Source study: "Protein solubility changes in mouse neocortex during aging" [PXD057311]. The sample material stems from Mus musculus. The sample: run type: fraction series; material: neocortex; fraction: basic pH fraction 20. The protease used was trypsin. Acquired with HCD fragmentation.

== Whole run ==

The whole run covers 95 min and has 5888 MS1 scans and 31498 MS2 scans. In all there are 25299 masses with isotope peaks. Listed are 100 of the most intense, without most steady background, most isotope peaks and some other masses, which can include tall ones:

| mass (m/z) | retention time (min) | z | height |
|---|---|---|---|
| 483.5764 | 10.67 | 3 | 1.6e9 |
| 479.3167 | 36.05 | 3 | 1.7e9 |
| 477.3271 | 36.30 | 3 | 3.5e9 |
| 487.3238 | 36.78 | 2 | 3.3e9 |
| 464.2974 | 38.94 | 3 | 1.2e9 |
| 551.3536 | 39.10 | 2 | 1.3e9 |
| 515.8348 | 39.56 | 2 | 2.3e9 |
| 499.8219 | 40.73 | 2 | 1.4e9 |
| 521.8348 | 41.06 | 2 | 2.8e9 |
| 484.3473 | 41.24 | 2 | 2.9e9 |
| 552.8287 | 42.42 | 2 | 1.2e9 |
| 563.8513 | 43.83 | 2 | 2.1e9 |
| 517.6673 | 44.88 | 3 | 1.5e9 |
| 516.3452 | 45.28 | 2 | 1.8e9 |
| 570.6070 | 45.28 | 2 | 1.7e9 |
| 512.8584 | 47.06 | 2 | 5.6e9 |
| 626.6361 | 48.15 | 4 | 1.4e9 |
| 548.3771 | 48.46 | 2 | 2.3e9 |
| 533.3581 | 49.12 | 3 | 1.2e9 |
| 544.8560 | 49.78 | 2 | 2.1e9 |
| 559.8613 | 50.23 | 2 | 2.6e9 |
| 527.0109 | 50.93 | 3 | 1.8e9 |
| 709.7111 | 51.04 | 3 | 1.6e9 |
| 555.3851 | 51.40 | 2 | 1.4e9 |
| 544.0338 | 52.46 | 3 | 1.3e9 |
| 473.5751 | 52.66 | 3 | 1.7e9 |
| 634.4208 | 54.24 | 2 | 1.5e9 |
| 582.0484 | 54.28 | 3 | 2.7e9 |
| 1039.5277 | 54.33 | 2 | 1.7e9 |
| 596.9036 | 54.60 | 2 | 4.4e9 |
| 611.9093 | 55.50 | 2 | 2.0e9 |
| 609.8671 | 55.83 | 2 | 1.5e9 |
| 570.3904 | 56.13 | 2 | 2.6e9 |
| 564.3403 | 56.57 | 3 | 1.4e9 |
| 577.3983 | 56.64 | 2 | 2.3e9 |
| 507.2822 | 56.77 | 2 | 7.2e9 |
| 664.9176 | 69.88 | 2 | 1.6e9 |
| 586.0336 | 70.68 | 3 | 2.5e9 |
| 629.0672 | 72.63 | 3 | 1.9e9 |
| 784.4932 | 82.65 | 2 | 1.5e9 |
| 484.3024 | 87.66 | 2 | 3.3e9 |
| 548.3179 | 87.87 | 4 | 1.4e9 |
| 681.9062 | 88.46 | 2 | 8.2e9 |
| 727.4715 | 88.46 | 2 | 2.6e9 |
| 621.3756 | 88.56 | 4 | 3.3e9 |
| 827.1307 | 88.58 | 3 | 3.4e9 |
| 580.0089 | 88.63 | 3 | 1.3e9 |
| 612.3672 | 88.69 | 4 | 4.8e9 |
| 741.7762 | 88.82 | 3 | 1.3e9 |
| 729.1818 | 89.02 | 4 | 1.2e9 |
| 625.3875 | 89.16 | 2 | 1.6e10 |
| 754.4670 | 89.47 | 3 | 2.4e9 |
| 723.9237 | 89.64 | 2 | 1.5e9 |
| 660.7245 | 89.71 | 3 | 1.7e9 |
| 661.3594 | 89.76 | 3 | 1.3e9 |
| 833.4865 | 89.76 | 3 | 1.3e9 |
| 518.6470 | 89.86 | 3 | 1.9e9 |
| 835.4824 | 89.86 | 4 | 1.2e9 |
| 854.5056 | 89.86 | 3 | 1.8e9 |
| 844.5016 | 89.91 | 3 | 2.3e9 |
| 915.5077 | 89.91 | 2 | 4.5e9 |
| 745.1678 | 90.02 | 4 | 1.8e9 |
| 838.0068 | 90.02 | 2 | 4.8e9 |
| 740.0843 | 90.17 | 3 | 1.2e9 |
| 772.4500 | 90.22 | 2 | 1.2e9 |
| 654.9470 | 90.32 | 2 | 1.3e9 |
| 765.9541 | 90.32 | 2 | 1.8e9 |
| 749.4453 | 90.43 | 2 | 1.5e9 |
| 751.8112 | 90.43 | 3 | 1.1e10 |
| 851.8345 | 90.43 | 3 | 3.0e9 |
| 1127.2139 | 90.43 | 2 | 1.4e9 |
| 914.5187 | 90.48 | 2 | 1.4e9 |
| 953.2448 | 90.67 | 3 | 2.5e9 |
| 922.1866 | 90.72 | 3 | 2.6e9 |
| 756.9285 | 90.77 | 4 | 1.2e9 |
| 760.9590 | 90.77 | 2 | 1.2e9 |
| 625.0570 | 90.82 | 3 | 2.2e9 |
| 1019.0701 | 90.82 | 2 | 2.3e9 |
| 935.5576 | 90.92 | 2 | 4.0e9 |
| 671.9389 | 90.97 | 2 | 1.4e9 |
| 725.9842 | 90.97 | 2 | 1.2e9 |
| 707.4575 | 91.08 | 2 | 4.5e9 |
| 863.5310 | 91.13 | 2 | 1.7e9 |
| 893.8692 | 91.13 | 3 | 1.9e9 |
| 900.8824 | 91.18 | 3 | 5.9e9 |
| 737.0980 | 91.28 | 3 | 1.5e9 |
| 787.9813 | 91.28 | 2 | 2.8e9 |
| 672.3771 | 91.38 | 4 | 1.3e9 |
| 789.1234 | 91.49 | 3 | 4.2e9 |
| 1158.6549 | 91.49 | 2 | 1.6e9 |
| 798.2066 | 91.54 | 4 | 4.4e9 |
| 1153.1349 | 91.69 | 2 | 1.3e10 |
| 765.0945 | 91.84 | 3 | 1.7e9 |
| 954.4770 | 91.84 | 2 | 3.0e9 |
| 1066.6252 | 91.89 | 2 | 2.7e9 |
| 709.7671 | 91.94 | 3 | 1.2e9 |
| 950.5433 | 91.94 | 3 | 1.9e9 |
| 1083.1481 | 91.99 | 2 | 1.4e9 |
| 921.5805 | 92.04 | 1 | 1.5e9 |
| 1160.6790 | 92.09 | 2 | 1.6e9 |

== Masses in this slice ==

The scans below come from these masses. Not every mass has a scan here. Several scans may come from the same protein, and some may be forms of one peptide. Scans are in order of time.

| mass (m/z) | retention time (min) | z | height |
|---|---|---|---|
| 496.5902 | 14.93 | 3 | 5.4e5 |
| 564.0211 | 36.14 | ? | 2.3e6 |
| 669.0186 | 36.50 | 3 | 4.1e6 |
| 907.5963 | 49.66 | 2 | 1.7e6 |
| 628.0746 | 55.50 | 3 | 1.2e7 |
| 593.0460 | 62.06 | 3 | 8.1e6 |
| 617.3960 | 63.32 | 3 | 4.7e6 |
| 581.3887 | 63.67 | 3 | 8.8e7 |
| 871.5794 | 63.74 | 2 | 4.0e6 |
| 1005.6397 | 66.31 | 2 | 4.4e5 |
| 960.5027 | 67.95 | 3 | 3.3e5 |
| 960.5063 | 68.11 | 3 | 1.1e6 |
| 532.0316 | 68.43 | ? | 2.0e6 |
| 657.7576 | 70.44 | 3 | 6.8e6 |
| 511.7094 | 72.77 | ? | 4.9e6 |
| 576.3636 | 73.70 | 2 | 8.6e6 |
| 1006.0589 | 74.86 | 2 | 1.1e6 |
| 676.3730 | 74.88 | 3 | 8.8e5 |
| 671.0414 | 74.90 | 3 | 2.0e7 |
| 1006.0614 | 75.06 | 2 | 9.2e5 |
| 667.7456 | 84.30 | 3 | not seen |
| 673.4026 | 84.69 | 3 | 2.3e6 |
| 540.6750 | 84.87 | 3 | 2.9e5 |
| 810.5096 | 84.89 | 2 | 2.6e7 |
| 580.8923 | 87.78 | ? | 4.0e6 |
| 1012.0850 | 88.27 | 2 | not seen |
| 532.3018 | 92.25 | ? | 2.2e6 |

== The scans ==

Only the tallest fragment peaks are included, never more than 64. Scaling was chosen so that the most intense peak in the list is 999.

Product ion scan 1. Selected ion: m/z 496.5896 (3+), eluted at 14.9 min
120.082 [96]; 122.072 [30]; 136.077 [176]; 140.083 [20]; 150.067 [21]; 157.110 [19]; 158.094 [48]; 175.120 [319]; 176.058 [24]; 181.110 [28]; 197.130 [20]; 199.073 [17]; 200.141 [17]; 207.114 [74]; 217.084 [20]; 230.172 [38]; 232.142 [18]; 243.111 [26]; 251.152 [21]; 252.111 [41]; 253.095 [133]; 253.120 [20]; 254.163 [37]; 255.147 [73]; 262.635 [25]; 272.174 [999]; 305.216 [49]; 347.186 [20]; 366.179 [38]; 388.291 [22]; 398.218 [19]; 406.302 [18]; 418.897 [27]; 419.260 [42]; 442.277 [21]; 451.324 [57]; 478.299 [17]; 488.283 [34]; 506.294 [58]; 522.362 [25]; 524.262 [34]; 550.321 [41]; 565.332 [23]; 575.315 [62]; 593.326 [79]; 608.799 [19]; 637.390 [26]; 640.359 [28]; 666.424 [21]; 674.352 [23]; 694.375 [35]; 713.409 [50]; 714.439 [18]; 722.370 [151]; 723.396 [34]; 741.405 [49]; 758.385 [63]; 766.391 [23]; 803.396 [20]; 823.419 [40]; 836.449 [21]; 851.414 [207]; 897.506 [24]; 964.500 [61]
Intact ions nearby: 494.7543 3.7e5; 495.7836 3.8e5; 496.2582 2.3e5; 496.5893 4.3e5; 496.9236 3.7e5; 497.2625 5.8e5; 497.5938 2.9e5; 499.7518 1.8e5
Marked peaks:
y(1)+ 175.120
y(2)+ 272.174
y(4)+ 524.262
y(4)++ 262.635
y(6)+ 766.391
b(2)+ 419.260
b(3)+ 506.294
b(4)+ 593.326
b(5)+ 722.370
b(6)+ 851.414
b(7)+ 964.500
b(9)++ 608.799
y(1)-H2O+ 157.110
y(1)-NH3+ 158.094
y(2)-H2O+ 254.163
y(2)-NH3+ 255.147
b(3)-H2O+ 488.283
b(4)-H2O+ 575.315
a(3)+ 478.299
a(4)+ 565.332
a(5)+ 694.375
a(6)+ 823.419
internal-SE-H2O 199.073
internal-SE 217.084
internal-LH 251.152
internal-HD 253.095
internal-LHD 366.179
cleaved tag 305.216
First choice: [TMTpro]-GGSSEELHDPR
Confidence: 0.99
Other contenders: none

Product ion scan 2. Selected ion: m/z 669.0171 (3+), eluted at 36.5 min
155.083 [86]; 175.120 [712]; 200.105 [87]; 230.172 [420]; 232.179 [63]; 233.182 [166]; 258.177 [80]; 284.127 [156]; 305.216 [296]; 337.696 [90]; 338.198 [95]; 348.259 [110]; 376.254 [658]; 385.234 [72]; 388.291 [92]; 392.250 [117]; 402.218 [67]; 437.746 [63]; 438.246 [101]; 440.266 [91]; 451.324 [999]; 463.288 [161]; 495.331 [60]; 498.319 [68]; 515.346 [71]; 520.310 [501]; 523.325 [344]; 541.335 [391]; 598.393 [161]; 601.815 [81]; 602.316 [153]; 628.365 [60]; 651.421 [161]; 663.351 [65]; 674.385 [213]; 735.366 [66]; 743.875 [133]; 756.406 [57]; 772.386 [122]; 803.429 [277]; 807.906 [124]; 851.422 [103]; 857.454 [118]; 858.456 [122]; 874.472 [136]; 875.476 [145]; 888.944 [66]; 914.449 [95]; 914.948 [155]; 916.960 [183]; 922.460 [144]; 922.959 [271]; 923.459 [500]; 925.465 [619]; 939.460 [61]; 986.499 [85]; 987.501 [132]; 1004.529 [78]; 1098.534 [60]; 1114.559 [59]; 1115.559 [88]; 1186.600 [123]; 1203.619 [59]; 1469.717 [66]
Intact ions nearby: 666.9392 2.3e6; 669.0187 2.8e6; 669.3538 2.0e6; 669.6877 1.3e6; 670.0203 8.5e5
Marked peaks:
y(1)+ 175.120
y(4)+ 515.346
y(4)++ 258.177
y(7)++ 437.746
y(10)++ 601.815
b(1)+ 392.250
b(2)+ 463.288
b(3)+ 520.310
b(5)+ 674.385
b(6)+ 803.429
b(7)+ 874.472
y(3)-NH3+ 385.234
y(4)-NH3+ 498.319
y(6)-NH3+ 756.406
y(7)-NH3+ 857.454
y(8)-NH3+ 986.499
y(9)-NH3+ 1114.559
prec-NH3+++ 663.351
internal-PGE 284.127
cleaved tag 305.216
y(7)-NH3+ isotope 858.456
b(7)+ isotope 875.476
First choice: [TMTpro]-SAGPGEAQETEELARR
Confidence: 0.99
Other contenders: none

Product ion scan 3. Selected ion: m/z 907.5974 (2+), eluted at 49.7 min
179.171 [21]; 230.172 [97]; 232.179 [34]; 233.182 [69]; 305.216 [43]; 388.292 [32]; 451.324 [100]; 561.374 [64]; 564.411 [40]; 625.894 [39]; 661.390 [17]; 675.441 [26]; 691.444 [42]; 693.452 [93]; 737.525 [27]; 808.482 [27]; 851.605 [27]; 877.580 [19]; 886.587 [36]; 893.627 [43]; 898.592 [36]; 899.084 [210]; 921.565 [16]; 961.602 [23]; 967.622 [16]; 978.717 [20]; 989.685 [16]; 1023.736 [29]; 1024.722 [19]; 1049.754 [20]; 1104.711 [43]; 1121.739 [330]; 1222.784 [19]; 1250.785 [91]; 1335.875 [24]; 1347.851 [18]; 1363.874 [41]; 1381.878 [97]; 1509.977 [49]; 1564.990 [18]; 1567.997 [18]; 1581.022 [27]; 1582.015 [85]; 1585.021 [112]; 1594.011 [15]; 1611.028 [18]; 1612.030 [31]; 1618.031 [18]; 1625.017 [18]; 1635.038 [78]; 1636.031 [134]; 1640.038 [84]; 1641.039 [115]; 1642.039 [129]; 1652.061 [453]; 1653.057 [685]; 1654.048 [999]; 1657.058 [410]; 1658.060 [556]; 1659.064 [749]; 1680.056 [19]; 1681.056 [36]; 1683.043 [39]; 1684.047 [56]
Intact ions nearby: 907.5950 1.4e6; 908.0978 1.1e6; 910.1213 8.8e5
Marked peaks:
y(1)+ 451.324
y(2)+ 564.411
y(3)+ 693.452
y(4)+ 808.482
y(5)+ 921.565
b(1)+ 737.525
b(2)+ 893.627
b(4)+ 1121.739
b(4)++ 561.374
b(5)+ 1250.785
b(5)++ 625.894
b(6)+ 1363.874
y(3)-H2O+ 675.441
b(3)-NH3+ 989.685
b(4)-NH3+ 1104.711
a(3)+ 978.717
a(5)+ 1222.784
a(6)+ 1335.875
prec-H2O++ 898.592
prec-NH3++ 899.084
cleaved tag 305.216
First choice: [TMTpro]-K[TMTpro]RLDELK[TMTpro]
Confidence: 0.99
Other contenders: none

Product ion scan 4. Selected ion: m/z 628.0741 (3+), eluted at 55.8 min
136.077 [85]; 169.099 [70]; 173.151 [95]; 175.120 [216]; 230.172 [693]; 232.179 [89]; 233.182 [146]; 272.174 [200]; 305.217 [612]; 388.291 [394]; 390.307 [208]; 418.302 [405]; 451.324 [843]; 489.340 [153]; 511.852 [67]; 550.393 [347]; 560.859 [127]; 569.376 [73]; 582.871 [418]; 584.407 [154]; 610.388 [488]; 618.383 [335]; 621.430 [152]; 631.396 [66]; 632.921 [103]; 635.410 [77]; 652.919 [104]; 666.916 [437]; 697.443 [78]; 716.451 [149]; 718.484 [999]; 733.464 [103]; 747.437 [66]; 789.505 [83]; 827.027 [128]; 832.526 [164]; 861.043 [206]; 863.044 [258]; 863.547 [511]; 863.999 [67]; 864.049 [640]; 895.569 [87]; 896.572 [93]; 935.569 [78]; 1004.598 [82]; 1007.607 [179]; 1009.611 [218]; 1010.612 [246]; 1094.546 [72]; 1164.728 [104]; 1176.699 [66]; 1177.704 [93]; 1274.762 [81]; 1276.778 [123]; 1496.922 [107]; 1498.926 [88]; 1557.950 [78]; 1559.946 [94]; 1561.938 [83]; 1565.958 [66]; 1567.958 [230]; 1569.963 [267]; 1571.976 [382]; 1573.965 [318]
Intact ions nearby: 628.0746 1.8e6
Marked peaks:
y(1)+ 451.324
y(2)+ 550.393
y(3)+ 621.430
y(4)+ 718.484
y(5)+ 832.526
y(6)++ 632.921
y(7)++ 697.443
b(1)+ 418.302
b(2)+ 489.340
b(3)+ 618.383
b(5)+ 1164.728
b(5)++ 582.871
b(6)++ 631.396
b(7)++ 666.916
b(8)++ 716.451
a(1)+ 390.307
internal-AEK[TMTpro]N 747.437
cleaved tag 305.217
First choice: [TMTpro]-LAEK[TMTpro]NPAVK[TMTpro]
Confidence: 0.99
Other contenders: none

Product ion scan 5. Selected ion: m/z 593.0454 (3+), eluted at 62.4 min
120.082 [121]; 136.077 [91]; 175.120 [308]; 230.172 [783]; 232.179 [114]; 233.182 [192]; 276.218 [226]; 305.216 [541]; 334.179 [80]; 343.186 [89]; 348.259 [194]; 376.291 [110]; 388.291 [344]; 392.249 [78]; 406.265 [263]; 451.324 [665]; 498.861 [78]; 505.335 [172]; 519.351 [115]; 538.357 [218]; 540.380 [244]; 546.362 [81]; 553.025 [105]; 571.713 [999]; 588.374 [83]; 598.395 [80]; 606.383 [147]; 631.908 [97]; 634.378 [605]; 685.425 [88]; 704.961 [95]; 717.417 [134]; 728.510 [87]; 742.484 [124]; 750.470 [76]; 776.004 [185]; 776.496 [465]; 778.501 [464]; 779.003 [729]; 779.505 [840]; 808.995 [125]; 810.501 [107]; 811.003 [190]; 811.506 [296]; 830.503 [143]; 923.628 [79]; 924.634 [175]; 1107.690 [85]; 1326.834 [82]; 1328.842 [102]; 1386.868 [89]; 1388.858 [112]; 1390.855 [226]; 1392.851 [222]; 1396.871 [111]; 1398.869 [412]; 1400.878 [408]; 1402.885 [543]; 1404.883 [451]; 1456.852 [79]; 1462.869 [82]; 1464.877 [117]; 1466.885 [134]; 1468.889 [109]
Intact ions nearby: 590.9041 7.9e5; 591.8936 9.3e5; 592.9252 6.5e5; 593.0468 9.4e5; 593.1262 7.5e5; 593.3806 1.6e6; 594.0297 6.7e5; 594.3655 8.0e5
Marked peaks:
y(1)+ 451.324
y(3)++ 498.861
b(1)+ 406.265
b(2)+ 519.351
b(3)+ 634.378
b(4)-CH4SO+ 717.417
b(5)-CH4SO+ 830.503
a(3)+ 606.383
prec-CH4SO+++ 571.713
cleaved tag 305.216
First choice: [TMTpro]-TLDM[Oxidation]IK[TMTpro]K[TMTpro]
Confidence: 0.90
Other contenders: none

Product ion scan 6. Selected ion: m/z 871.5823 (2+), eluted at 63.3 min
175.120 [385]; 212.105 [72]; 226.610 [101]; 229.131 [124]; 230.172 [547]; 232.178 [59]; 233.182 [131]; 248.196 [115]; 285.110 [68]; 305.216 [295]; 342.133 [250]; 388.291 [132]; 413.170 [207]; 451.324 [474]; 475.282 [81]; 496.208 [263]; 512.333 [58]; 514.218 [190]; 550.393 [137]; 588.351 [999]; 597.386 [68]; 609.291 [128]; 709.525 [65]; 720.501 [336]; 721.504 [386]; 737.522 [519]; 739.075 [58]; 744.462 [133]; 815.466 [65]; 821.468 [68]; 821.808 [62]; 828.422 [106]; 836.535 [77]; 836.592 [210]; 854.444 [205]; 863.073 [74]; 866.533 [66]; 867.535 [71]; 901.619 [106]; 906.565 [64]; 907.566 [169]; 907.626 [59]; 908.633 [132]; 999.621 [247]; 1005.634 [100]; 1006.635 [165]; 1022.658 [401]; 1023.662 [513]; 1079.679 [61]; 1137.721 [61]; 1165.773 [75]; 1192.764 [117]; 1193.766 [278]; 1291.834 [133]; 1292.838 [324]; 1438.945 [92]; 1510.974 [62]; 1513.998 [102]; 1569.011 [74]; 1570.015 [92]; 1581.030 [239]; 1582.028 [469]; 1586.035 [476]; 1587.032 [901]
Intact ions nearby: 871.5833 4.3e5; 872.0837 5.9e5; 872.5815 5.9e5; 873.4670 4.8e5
Marked peaks:
y(1)+ 451.324
y(2)+ 550.393
y(4)+ 720.501
y(6)+ 906.565
y(7)+ 1005.634
b(1)+ 737.522
b(2)+ 836.592
b(3)+ 907.626
b(4)+ 1022.658
b(5)+ 1079.679
b(6)+ 1192.764
b(7)+ 1291.834
a(1)+ 709.525
prec-NH3++ 863.073
cleaved tag 305.216
b(4)+ isotope 1023.662
First choice: [TMTpro]-K[TMTpro]VADGLVK[TMTpro]
Confidence: 0.99
Other contenders: none

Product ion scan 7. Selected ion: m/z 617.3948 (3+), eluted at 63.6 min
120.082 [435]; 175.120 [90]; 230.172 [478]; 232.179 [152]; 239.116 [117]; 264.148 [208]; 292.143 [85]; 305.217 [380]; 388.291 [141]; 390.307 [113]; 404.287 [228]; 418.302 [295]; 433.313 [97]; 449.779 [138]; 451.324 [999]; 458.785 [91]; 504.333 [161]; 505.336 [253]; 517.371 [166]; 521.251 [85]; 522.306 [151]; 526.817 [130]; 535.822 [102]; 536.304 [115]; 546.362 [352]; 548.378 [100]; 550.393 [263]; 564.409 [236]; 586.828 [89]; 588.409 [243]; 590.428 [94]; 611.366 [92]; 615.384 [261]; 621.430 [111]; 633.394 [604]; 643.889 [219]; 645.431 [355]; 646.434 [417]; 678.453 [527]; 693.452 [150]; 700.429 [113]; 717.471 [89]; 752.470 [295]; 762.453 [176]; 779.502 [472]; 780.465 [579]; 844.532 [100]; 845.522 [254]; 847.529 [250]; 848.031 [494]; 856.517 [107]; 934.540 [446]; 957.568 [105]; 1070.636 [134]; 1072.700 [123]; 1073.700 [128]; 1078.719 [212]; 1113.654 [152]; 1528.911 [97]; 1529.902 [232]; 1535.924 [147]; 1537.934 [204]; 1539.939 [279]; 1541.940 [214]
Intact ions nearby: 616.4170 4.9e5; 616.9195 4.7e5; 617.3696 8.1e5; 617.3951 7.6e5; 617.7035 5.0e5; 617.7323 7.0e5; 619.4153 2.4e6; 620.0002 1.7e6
Marked peaks:
y(1)+ 451.324
y(2)+ 564.409
y(3)+ 693.452
y(4)+ 856.517
y(5)+ 957.568
y(7)+ 1113.654
b(6)++ 643.889
b(7)++ 700.429
y(1)-H2O+ 433.313
cleaved tag 305.217
First choice: [TMTpro]-K[TMTpro]GVTYEIK[TMTpro]
Confidence: 0.90
Other contenders: none
Probable second peptide in the scan: [TMTpro]-LQSFPGHTGAVK[TMTpro] (3+, m/z 617.37): b(2)+ 546.362, y(2)+ 550.393, y(3)+ 621.430, b(3)+ 633.394, y(4)+ 678.453, y(5)+ 779.502, b(4)+ 780.465, b(6)+ 934.540, y(8)+ 1070.636

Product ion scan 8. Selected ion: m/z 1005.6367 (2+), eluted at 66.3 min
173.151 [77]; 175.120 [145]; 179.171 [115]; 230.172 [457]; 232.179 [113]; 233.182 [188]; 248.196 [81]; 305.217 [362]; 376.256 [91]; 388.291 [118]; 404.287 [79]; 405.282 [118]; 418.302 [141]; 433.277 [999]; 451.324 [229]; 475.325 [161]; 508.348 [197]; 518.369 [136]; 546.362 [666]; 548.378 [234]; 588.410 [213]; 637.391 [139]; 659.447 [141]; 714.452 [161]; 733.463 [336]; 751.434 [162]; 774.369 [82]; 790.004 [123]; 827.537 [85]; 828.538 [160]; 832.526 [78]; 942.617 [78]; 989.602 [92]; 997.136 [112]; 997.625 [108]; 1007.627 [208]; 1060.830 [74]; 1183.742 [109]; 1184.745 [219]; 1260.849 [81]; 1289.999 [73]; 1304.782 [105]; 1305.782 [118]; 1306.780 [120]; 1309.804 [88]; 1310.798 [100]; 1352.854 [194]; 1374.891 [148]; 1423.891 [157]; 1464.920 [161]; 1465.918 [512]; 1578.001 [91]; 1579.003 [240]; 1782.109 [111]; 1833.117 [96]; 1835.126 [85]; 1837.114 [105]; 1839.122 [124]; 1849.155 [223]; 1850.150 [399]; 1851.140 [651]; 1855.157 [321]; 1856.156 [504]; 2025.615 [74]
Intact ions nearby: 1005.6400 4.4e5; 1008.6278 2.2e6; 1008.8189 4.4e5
Marked peaks:
y(1)+ 451.324
y(2)+ 508.348
y(3)+ 637.391
y(4)+ 751.434
y(5)+ 1183.742
y(8)+ 1464.920
y(9)+ 1578.001
b(1)+ 433.277
b(2)+ 546.362
b(4)+ 714.452
b(5)+ 827.537
a(1)+ 405.282
a(2)+ 518.369
internal-PAIK[TMTpro]N 828.538
cleaved tag 305.217
First choice: [TMTpro]-QLPAIK[TMTpro]NEGK[TMTpro]
Confidence: 0.99
Other contenders: none

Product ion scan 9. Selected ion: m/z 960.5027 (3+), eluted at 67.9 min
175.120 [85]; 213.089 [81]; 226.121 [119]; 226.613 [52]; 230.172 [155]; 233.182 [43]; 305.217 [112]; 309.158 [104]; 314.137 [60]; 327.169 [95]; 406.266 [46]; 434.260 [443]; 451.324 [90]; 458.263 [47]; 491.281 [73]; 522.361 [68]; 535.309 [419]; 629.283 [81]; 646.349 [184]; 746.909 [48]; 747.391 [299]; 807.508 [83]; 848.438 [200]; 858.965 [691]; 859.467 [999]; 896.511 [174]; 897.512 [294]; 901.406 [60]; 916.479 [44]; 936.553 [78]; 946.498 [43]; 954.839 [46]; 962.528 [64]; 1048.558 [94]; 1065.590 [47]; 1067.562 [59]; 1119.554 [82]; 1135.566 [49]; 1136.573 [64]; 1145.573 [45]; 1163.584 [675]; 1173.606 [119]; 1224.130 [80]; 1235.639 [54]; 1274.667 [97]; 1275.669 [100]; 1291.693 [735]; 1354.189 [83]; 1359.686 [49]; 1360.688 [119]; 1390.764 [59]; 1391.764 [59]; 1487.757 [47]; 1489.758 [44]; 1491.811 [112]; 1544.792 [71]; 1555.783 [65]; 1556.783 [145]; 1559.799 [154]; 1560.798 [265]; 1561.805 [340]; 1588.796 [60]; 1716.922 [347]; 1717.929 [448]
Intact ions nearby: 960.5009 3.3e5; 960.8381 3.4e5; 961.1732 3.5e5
Marked peaks:
y(1)+ 451.324
y(2)+ 522.361
y(4)+ 807.508
y(5)+ 936.553
y(6)+ 1065.590
y(8)+ 1291.693
y(8)++ 646.349
y(9)+ 1390.764
y(10)+ 1491.811
y(12)+ 1716.922
y(12)++ 858.965
y(13)++ 916.479
b(1)+ 434.260
b(2)+ 535.309
b(4)+ 747.391
b(5)+ 848.438
b(7)+ 1048.558
b(8)+ 1163.584
b(11)+ 1489.758
y(8)-NH3+ 1274.667
b(8)-H2O+ 1145.573
a(1)+ 406.266
internal-PD 213.089
internal-PQ 226.121
internal-PQT-H2O 309.158
internal-TPD 314.137
internal-PQT 327.169
internal-PDTLSD 629.283
cleaved tag 305.217
y(12)++ isotope 859.467
y(8)-NH3+ isotope 1275.669
y(9)+ isotope 1391.764
y(12)+ isotope 1717.929
First choice: [TMTpro]-ETPDTLSDPQTVPEEEREAK[TMTpro]
Confidence: 0.99
Other contenders: none

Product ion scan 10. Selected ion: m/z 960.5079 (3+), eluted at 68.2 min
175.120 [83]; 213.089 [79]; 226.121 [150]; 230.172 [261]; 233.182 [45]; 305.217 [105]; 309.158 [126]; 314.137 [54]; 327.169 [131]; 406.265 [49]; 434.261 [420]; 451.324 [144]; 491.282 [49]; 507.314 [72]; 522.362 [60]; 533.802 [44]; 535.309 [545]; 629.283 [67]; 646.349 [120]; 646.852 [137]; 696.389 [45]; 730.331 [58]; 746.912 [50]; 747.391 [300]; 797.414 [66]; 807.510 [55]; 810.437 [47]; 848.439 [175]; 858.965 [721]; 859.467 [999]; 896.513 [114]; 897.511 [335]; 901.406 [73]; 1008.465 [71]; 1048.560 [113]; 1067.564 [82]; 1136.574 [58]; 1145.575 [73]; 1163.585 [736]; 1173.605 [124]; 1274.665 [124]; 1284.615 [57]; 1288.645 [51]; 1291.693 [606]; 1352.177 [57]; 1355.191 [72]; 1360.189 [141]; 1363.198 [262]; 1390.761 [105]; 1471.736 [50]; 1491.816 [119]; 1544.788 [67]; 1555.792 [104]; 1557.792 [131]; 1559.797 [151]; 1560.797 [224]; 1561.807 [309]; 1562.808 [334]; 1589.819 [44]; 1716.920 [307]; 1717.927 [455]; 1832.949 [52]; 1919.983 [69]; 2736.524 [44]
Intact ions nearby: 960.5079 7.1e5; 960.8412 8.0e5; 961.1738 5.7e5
The same precursor as scan 9 and at about the same time. Recurring here: that scan's y(2)+, y(4)+, y(8)+, y(8)++, y(9)+, y(10)+, y(12)+ and y(12)++.
Marked peaks:
y(1)+ 451.324
y(2)+ 522.362
y(4)+ 807.510
y(8)+ 1291.693
y(8)++ 646.349
y(9)+ 1390.761
y(10)+ 1491.816
y(11)++ 810.437
y(12)+ 1716.920
y(12)++ 858.965
b(1)+ 434.261
b(2)+ 535.309
b(4)+ 747.391
b(5)+ 848.439
b(7)+ 1048.560
b(8)+ 1163.585
y(8)-NH3+ 1274.665
b(8)-H2O+ 1145.575
b(11)-H2O+ 1471.736
a(1)+ 406.265
a(2)+ 507.314
internal-PD 213.089
internal-PQ 226.121
internal-PQT-H2O 309.158
internal-TPD 314.137
internal-PQT 327.169
internal-PDTLSD 629.283
cleaved tag 305.217
y(8)++ isotope 646.852
y(12)++ isotope 859.467
y(12)+ isotope 1717.927
First choice: [TMTpro]-ETPDTLSDPQTVPEEEREAK[TMTpro]
Confidence: 0.99
Other contenders: none

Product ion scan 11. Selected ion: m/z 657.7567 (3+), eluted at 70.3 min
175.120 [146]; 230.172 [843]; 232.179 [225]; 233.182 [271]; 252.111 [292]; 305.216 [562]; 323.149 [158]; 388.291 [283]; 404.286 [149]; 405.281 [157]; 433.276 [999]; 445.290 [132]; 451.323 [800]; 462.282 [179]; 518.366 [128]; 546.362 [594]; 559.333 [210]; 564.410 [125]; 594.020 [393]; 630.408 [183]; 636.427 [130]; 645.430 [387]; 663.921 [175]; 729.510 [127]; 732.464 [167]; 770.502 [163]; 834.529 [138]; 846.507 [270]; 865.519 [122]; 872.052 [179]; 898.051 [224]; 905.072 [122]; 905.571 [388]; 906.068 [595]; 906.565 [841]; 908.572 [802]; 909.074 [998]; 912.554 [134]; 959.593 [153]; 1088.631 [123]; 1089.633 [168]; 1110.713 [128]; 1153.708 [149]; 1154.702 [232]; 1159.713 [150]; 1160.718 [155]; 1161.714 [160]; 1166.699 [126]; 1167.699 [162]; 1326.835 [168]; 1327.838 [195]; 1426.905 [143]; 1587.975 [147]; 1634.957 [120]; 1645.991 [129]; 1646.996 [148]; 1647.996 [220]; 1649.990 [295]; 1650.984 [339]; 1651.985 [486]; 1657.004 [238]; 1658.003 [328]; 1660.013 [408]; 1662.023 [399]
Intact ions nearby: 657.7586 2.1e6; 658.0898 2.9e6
Marked peaks:
y(1)+ 451.323
y(6)+ 1326.835
y(6)++ 663.921
b(1)+ 433.276
b(2)+ 546.362
b(3)+ 645.430
b(4)+ 732.464
b(5)+ 846.507
b(6)+ 959.593
b(7)+ 1088.631
a(1)+ 405.281
a(2)+ 518.366
cleaved tag 305.216
y(6)+ isotope 1327.838
First choice: [TMTpro]-QIVSNLEK[TMTpro]K[TMTpro]
Confidence: 0.50
Other contenders: [TMTpro]-QLVSNLEK[TMTpro]K[TMTpro] (prob. 0.50)

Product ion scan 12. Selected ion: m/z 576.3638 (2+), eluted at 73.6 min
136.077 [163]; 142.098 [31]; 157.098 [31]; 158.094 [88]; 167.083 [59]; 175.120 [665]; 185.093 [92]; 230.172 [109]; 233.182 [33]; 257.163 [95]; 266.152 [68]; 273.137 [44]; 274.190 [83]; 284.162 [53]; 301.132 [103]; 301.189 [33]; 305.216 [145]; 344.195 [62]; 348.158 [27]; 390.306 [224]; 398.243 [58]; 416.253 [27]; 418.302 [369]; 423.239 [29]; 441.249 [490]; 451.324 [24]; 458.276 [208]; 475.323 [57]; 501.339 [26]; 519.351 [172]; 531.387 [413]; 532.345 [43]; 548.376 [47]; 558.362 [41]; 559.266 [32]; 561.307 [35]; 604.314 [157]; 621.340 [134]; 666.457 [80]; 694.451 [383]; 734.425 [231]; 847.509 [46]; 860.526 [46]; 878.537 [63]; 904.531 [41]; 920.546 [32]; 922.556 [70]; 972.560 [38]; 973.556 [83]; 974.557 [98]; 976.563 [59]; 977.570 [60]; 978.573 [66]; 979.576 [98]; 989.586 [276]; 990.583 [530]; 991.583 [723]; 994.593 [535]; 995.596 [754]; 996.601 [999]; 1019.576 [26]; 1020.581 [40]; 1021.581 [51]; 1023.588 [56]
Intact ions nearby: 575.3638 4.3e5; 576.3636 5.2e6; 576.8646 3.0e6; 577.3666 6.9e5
Marked peaks:
y(1)+ 175.120
y(2)+ 274.190
y(4)+ 458.276
y(5)+ 621.340
y(6)+ 734.425
b(1)+ 418.302
b(2)+ 531.387
b(3)+ 694.451
b(5)+ 878.537
y(1)-NH3+ 158.094
y(2)-NH3+ 257.163
y(3)-NH3+ 344.195
y(4)-NH3+ 441.249
y(5)-NH3+ 604.314
b(5)-H2O+ 860.526
a(1)+ 390.306
a(3)+ 666.457
internal-PSV-H2O 266.152
internal-PSV 284.162
internal-YPS 348.158
imm(Y) 136.077
cleaved tag 305.216
First choice: [TMTpro]-ILYPSVR
Confidence: 0.95
Other contenders: none

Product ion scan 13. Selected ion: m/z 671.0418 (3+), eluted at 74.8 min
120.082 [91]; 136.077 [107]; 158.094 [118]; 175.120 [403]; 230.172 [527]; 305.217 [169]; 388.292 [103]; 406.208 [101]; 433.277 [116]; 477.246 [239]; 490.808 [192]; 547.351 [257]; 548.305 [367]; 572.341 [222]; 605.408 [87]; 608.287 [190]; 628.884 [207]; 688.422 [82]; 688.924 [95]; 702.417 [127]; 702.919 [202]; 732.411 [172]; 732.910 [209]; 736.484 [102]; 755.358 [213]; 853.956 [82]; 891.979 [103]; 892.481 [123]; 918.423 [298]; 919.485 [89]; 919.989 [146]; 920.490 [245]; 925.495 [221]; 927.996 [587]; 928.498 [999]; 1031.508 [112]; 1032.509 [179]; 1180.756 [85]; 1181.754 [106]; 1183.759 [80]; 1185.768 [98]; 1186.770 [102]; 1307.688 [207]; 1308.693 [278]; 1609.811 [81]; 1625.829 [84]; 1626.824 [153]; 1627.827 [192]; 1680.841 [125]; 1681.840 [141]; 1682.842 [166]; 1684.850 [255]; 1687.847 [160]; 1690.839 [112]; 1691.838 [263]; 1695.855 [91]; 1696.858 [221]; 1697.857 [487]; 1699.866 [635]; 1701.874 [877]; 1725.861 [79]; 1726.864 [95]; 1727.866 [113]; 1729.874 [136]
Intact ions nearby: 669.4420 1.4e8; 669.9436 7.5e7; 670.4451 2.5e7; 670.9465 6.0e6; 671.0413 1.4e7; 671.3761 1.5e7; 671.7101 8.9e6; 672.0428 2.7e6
Marked peaks:
y(1)+ 175.120
y(4)+ 406.208
y(5)+ 477.246
y(6)+ 608.287
y(7)+ 755.358
y(8)+ 918.423
y(9)+ 1031.508
y(10)++ 732.411
b(1)+ 433.277
b(2)+ 548.305
b(3)++ 490.808
b(4)++ 547.351
b(5)++ 628.884
b(6)++ 702.417
y(1)-NH3+ 158.094
imm(F) 120.082
imm(Y) 136.077
cleaved tag 305.217
b(6)++ isotope 702.919
y(10)++ isotope 732.910
First choice: [TMTpro]-QDK[TMTpro]IYFMAGSSR
Confidence: 0.99
Other contenders: none

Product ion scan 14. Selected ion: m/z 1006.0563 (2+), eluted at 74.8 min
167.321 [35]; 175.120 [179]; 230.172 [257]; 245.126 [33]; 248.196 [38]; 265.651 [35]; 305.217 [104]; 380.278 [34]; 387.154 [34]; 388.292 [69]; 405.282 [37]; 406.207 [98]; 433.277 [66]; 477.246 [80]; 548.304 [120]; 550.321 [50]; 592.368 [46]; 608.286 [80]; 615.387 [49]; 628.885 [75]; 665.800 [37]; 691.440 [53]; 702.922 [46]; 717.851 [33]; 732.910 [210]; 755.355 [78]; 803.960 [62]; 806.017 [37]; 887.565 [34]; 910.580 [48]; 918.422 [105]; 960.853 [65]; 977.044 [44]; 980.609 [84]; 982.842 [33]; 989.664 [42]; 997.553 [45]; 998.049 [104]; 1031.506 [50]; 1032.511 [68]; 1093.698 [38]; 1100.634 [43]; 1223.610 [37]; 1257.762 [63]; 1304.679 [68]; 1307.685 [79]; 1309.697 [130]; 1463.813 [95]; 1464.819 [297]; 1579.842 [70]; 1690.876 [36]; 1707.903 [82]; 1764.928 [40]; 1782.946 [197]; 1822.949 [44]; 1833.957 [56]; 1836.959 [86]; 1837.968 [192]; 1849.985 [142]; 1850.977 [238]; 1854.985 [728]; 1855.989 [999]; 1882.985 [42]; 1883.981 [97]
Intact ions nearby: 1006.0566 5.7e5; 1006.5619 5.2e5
Same neutral mass as scan 13, in a different charge state and at about the same time. Recurring here: scan 13's b(2)+, y(1)+, y(4)+, y(5)+, y(6)+, y(7)+, y(8)+ and y(9)+.
Marked peaks:
y(1)+ 175.120
y(4)+ 406.207
y(5)+ 477.246
y(6)+ 608.286
y(7)+ 755.355
y(8)+ 918.422
y(9)+ 1031.506
y(10)+ 1463.813
b(1)+ 433.277
b(2)+ 548.304
b(3)+ 980.609
b(4)+ 1093.698
y(2)-NH3+ 245.126
a(1)+ 405.282
prec-NH3++ 997.553
cleaved tag 305.217
prec-NH3++ isotope 998.049
First choice: [TMTpro]-QDK[TMTpro]IYFMAGSSR
Confidence: 0.99
Other contenders: none

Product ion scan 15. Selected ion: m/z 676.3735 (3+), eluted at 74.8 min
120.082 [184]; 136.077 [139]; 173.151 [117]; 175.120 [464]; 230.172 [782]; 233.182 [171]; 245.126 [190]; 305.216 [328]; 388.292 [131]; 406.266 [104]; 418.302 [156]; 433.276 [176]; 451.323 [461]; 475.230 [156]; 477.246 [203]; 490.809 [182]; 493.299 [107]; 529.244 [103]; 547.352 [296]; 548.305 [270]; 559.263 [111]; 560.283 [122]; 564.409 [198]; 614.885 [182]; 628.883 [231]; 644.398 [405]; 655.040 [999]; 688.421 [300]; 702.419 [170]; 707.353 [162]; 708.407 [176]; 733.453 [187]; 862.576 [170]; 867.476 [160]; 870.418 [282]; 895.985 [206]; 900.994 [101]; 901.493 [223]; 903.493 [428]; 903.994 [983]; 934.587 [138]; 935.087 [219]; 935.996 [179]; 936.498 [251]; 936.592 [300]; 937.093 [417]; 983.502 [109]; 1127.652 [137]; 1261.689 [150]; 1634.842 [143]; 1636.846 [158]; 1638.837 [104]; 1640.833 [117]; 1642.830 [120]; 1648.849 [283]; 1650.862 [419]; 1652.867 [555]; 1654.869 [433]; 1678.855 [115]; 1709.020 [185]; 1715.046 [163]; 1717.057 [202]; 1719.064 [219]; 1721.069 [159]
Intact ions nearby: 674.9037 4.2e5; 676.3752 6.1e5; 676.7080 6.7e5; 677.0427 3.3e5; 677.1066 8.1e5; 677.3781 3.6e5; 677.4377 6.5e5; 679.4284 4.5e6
Relative to scan 13, the neutral mass is about 16.00 Da heavier. Shared peaks include scan 13's b(1)+, b(2)+, b(3)++, b(4)++, b(5)++, b(6)++, y(1)+ and y(5)+.
Marked peaks:
y(1)+ 175.120
y(5)+ 477.246
b(1)+ 433.276
b(2)+ 548.305
b(3)++ 490.809
b(4)++ 547.352
b(5)++ 628.883
b(6)++ 702.419
y(2)-NH3+ 245.126
y(6)-CH4SO+ 560.283
y(7)-CH4SO+ 707.353
y(8)-CH4SO+ 870.418
y(9)-CH4SO+ 983.502
prec-CH4SO+++ 655.040
imm(F) 120.082
imm(Y) 136.077
cleaved tag 305.216
First choice: [TMTpro]-QDK[TMTpro]IYFM[Oxidation]AGSSR
Confidence: 0.99
Other contenders: none

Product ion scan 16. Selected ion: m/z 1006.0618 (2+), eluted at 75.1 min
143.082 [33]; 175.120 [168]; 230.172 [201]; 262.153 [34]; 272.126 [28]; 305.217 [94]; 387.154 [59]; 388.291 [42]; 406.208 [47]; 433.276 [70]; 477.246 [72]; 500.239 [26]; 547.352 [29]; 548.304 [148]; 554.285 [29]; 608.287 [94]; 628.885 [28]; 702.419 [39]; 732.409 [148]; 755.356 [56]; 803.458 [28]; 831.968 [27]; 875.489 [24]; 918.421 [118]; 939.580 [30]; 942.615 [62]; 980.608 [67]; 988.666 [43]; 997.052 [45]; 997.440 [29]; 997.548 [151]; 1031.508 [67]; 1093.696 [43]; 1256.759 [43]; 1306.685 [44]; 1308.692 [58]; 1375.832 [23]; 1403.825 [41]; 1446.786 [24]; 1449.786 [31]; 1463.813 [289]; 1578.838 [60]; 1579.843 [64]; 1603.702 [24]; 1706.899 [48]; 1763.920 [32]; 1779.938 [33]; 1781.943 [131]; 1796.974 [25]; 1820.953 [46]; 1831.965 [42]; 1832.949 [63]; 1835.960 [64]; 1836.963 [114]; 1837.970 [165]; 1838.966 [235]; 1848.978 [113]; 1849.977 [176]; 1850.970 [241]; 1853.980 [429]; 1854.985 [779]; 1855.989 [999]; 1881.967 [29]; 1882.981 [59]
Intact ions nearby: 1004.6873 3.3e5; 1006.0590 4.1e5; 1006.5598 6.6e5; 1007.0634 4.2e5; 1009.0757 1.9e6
Same neutral mass as scan 13, in a different charge state and at about the same time. Recurring here: scan 13's y(1)+, y(4)+, y(5)+, y(6)+, y(7)+, y(8)+, y(9)+ and y(10)++.
Marked peaks:
y(1)+ 175.120
y(2)+ 262.153
y(4)+ 406.208
y(5)+ 477.246
y(6)+ 608.287
y(7)+ 755.356
y(8)+ 918.421
y(9)+ 1031.508
y(10)+ 1463.813
y(10)++ 732.409
y(11)+ 1578.838
b(1)+ 433.276
b(2)+ 548.304
b(3)+ 980.608
b(4)+ 1093.696
b(5)+ 1256.759
b(6)+ 1403.825
b(6)++ 702.419
b(8)++ 803.458
b(9)++ 831.968
b(10)++ 875.489
y(10)-NH3+ 1446.786
a(6)+ 1375.832
prec-H2O++ 997.052
prec-NH3++ 997.548
cleaved tag 305.217
y(11)+ isotope 1579.843
First choice: [TMTpro]-QDK[TMTpro]IYFMAGSSR
Confidence: 0.99
Other contenders: none

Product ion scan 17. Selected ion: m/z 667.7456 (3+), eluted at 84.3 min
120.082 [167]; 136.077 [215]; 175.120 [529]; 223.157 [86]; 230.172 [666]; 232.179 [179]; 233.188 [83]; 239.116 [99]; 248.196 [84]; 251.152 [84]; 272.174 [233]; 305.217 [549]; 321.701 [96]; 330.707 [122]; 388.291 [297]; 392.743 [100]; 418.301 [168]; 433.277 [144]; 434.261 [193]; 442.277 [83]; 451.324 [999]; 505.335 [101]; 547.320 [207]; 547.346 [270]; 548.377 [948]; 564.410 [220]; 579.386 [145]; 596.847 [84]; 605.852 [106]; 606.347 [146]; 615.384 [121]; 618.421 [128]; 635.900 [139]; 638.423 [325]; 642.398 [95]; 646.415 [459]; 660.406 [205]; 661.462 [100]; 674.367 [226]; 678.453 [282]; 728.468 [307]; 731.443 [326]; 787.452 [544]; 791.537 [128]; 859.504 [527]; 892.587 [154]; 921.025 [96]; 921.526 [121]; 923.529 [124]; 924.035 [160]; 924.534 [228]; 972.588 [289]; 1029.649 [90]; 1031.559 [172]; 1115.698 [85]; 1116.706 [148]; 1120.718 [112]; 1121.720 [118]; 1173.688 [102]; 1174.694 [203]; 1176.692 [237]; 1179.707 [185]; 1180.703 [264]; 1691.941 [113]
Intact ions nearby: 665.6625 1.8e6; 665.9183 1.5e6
Marked peaks:
y(1)+ 451.324
y(2)+ 564.410
y(3)+ 678.453
y(4)+ 791.537
y(5)+ 892.587
y(6)+ 1029.649
y(8)++ 635.900
b(1)+ 433.277
b(2)+ 547.320
b(3)+ 660.406
b(4)+ 731.443
b(5)+ 859.504
b(6)+ 972.588
b(8)++ 605.852
b(3)-H2O+ 642.398
b(8)-H2O++ 596.847
cleaved tag 305.217
First choice: [TMTpro]-QNLAQIHTLNIK[TMTpro]
Confidence: 0.99
Other contenders: none

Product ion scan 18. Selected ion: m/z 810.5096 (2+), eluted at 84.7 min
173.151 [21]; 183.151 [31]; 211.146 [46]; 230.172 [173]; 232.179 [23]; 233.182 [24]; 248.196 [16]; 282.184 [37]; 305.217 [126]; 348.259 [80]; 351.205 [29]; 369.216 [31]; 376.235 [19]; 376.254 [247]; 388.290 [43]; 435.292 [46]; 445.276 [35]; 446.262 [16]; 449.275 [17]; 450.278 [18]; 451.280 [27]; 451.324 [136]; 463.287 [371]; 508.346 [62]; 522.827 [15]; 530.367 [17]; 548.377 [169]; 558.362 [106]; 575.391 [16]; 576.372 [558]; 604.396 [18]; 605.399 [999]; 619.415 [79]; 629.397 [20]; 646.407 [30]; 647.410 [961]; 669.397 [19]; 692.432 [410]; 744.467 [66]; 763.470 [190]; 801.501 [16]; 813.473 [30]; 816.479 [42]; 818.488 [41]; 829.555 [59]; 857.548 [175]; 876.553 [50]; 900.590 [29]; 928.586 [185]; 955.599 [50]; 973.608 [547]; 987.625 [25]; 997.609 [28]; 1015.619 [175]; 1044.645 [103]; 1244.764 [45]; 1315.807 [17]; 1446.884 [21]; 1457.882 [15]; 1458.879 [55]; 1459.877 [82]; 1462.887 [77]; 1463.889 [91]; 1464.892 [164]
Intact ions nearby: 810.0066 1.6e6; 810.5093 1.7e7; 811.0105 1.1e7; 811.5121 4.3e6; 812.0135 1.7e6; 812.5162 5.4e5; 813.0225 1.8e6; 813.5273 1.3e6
Marked peaks:
y(1)+ 451.324
y(2)+ 508.346
y(3)+ 605.399
y(4)+ 692.432
y(5)+ 763.470
y(6)+ 876.553
y(7)+ 973.608
y(8)+ 1044.645
y(8)++ 522.827
y(10)+ 1244.764
b(1)+ 376.254
b(2)+ 463.287
b(3)+ 576.372
b(4)+ 647.410
b(5)+ 744.467
b(6)+ 857.548
b(7)+ 928.586
b(8)+ 1015.619
y(7)-H2O+ 955.599
b(2)-H2O+ 445.276
b(3)-H2O+ 558.362
b(4)-H2O+ 629.397
b(8)-H2O+ 997.609
a(1)+ 348.259
a(2)+ 435.292
a(3)+ 548.377
a(4)+ 619.415
a(6)+ 829.555
a(7)+ 900.590
a(8)+ 987.625
prec-H2O++ 801.501
internal-PL-CO 183.151
internal-PL 211.146
internal-LAP 282.184
internal-SLAP 369.216
cleaved tag 305.217
First choice: [TMTpro]-ASLAPLASPGK[TMTpro]
Confidence: 0.99
Other contenders: none

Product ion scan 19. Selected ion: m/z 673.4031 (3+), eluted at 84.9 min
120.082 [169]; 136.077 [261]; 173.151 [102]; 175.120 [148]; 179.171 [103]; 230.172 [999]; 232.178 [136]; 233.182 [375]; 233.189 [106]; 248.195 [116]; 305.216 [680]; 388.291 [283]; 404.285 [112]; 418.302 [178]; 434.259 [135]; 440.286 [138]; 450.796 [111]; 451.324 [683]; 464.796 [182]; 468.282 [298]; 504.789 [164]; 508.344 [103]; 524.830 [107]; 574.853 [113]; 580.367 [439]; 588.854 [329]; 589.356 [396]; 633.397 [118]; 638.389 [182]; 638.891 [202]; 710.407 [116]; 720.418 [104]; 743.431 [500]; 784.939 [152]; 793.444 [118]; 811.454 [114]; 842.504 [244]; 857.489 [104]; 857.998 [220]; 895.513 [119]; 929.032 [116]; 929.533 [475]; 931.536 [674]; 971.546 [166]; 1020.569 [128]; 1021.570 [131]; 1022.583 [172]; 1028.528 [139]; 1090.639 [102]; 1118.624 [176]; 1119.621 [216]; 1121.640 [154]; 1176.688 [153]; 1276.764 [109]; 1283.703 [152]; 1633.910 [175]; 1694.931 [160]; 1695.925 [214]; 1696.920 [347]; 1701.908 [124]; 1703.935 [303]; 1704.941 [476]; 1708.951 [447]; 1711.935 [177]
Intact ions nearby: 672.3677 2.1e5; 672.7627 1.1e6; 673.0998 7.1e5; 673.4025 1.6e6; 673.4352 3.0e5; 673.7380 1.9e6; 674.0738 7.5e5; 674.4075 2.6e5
Marked peaks:
y(1)+ 451.324
y(2)+ 580.367
y(3)+ 743.431
y(4)+ 842.504
y(5)+ 971.546
y(6)+ 1118.624
b(1)+ 468.282
b(2)++ 450.796
b(4)++ 588.854
b(5)++ 638.389
a(1)+ 440.286
imm(F) 120.082
imm(Y) 136.077
cleaved tag 305.216
b(4)++ isotope 589.356
b(5)++ isotope 638.891
y(6)+ isotope 1119.621
First choice: [TMTpro]-YK[TMTpro]FEVYEK[TMTpro]
Confidence: 0.99
Other contenders: none

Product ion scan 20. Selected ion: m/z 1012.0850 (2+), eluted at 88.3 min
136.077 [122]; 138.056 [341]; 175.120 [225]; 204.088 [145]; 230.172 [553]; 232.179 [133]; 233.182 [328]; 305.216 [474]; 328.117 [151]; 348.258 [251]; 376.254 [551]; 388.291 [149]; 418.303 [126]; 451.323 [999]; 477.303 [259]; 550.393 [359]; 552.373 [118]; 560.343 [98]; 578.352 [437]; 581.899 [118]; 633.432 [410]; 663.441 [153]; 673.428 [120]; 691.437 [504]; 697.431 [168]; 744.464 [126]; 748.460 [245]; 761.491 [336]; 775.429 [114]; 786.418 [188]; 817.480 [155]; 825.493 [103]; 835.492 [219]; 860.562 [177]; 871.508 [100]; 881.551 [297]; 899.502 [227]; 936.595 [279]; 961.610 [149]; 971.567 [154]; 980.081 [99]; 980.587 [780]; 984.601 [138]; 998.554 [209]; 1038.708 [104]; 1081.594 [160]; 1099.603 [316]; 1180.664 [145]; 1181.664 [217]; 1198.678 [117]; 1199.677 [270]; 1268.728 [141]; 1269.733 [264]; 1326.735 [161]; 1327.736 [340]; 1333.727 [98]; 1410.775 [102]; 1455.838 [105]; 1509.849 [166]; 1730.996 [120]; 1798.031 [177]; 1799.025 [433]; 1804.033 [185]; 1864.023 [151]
Marked peaks:
y(1)+ 451.323
y(2)+ 550.393
y(3)+ 697.431
y(4)+ 825.493
b(1)+ 376.254
b(2)+ 477.303
b(3)+ 578.352
b(4)+ 691.437
b(5)+ 748.460
b(6)+ 835.492
b(7)+ 998.554
b(8)+ 1099.603
b(9)+ 1198.678
b(10)+ 1326.735
y(3)-CH4SO+ 633.432
y(4)-CH4SO+ 761.491
y(5)-CH4SO+ 860.562
y(6)-CH4SO+ 961.610
y(9)-CH4SO+ 1268.728
b(3)-H2O+ 560.343
b(4)-H2O+ 673.428
b(6)-H2O+ 817.480
b(8)-H2O+ 1081.594
b(9)-H2O+ 1180.664
a(1)+ 348.258
a(4)+ 663.441
prec-CH4SO++ 980.081
imm(Y) 136.077
cleaved tag 305.216
First choice: [TMTpro]-ATTLGSYTVQM[Oxidation]VK[TMTpro]
Confidence: 0.99
Other contenders: none

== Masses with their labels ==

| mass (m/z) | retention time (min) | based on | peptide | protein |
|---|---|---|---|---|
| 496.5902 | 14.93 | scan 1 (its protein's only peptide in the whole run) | [TMTpro]-GGSSEELHDPR | Hdgfl2 (rests on one peptide) |
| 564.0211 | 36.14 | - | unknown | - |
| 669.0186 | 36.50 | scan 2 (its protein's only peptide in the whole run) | [TMTpro]-SAGPGEAQETEELARR | Celsr2 (rests on one peptide) |
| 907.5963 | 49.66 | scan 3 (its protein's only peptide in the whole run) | [TMTpro]-K[TMTpro]RLDELK[TMTpro] | Atp5me (rests on one peptide) |
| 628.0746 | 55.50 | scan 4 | [TMTpro]-LAEK[TMTpro]NPAVK[TMTpro] | Ltn1 |
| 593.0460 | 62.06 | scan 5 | [TMTpro]-TLDM[Oxidation]IK[TMTpro]K[TMTpro] | Hsp90b1 |
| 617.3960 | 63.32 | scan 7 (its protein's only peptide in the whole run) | [TMTpro]-K[TMTpro]GVTYEIK[TMTpro] | Robo2 (rests on one peptide) |
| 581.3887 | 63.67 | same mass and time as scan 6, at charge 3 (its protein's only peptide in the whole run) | [TMTpro]-K[TMTpro]VADGLVK[TMTpro] | Dctn3 (rests on one peptide) |
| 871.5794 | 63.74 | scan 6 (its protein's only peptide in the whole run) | [TMTpro]-K[TMTpro]VADGLVK[TMTpro] | Dctn3 (rests on one peptide) |
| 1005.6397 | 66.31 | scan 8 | [TMTpro]-QLPAIK[TMTpro]NEGK[TMTpro] | Parp1 |
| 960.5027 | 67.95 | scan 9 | [TMTpro]-ETPDTLSDPQTVPEEEREAK[TMTpro] | Ltn1 |
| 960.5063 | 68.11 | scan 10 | [TMTpro]-ETPDTLSDPQTVPEEEREAK[TMTpro] | Ltn1 |
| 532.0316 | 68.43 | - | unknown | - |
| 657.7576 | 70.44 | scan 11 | [TMTpro]-QIVSNLEK[TMTpro]K[TMTpro] (I or L uncertain) | Myh10 (or a close relative) |
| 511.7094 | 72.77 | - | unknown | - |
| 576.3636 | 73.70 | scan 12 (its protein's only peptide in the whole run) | [TMTpro]-ILYPSVR | Dgkd (rests on one peptide) |
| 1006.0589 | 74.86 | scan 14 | [TMTpro]-QDK[TMTpro]IYFMAGSSR | Hsp90b1 |
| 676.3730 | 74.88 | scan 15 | [TMTpro]-QDK[TMTpro]IYFM[Oxidation]AGSSR | Hsp90b1 |
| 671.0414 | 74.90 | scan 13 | [TMTpro]-QDK[TMTpro]IYFMAGSSR | Hsp90b1 |
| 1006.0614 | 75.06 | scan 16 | [TMTpro]-QDK[TMTpro]IYFMAGSSR | Hsp90b1 |
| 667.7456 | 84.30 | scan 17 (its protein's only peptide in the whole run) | [TMTpro]-QNLAQIHTLNIK[TMTpro] | Mfsd13a (rests on one peptide) |
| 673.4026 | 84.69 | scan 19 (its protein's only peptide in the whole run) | [TMTpro]-YK[TMTpro]FEVYEK[TMTpro] | Dhfr (rests on one peptide) |
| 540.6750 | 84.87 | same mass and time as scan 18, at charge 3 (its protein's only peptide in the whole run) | [TMTpro]-ASLAPLASPGK[TMTpro] | Rab11fip5 (rests on one peptide) |
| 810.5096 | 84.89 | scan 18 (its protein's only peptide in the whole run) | [TMTpro]-ASLAPLASPGK[TMTpro] | Rab11fip5 (rests on one peptide) |
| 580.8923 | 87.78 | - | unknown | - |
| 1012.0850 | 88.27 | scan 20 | [TMTpro]-ATTLGSYTVQM[Oxidation]VK[TMTpro] | RIKEN cDNA D430041D05 gene (A0A2R8VKG2) |
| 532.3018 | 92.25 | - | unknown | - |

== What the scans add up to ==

- Scans 4, 9 and 10: 2 peptides of E3 ubiquitin-protein ligase listerin (Ltn1, Q6A009). These scans cover residues 201-220 and 652-660 of its 1767 residues.
- Scans 5, 13, 14, 15 and 16: 2 peptides of Endoplasmin (Hsp90b1, P08113). These scans cover residues 468-474 and 535-546 of its 802 residues.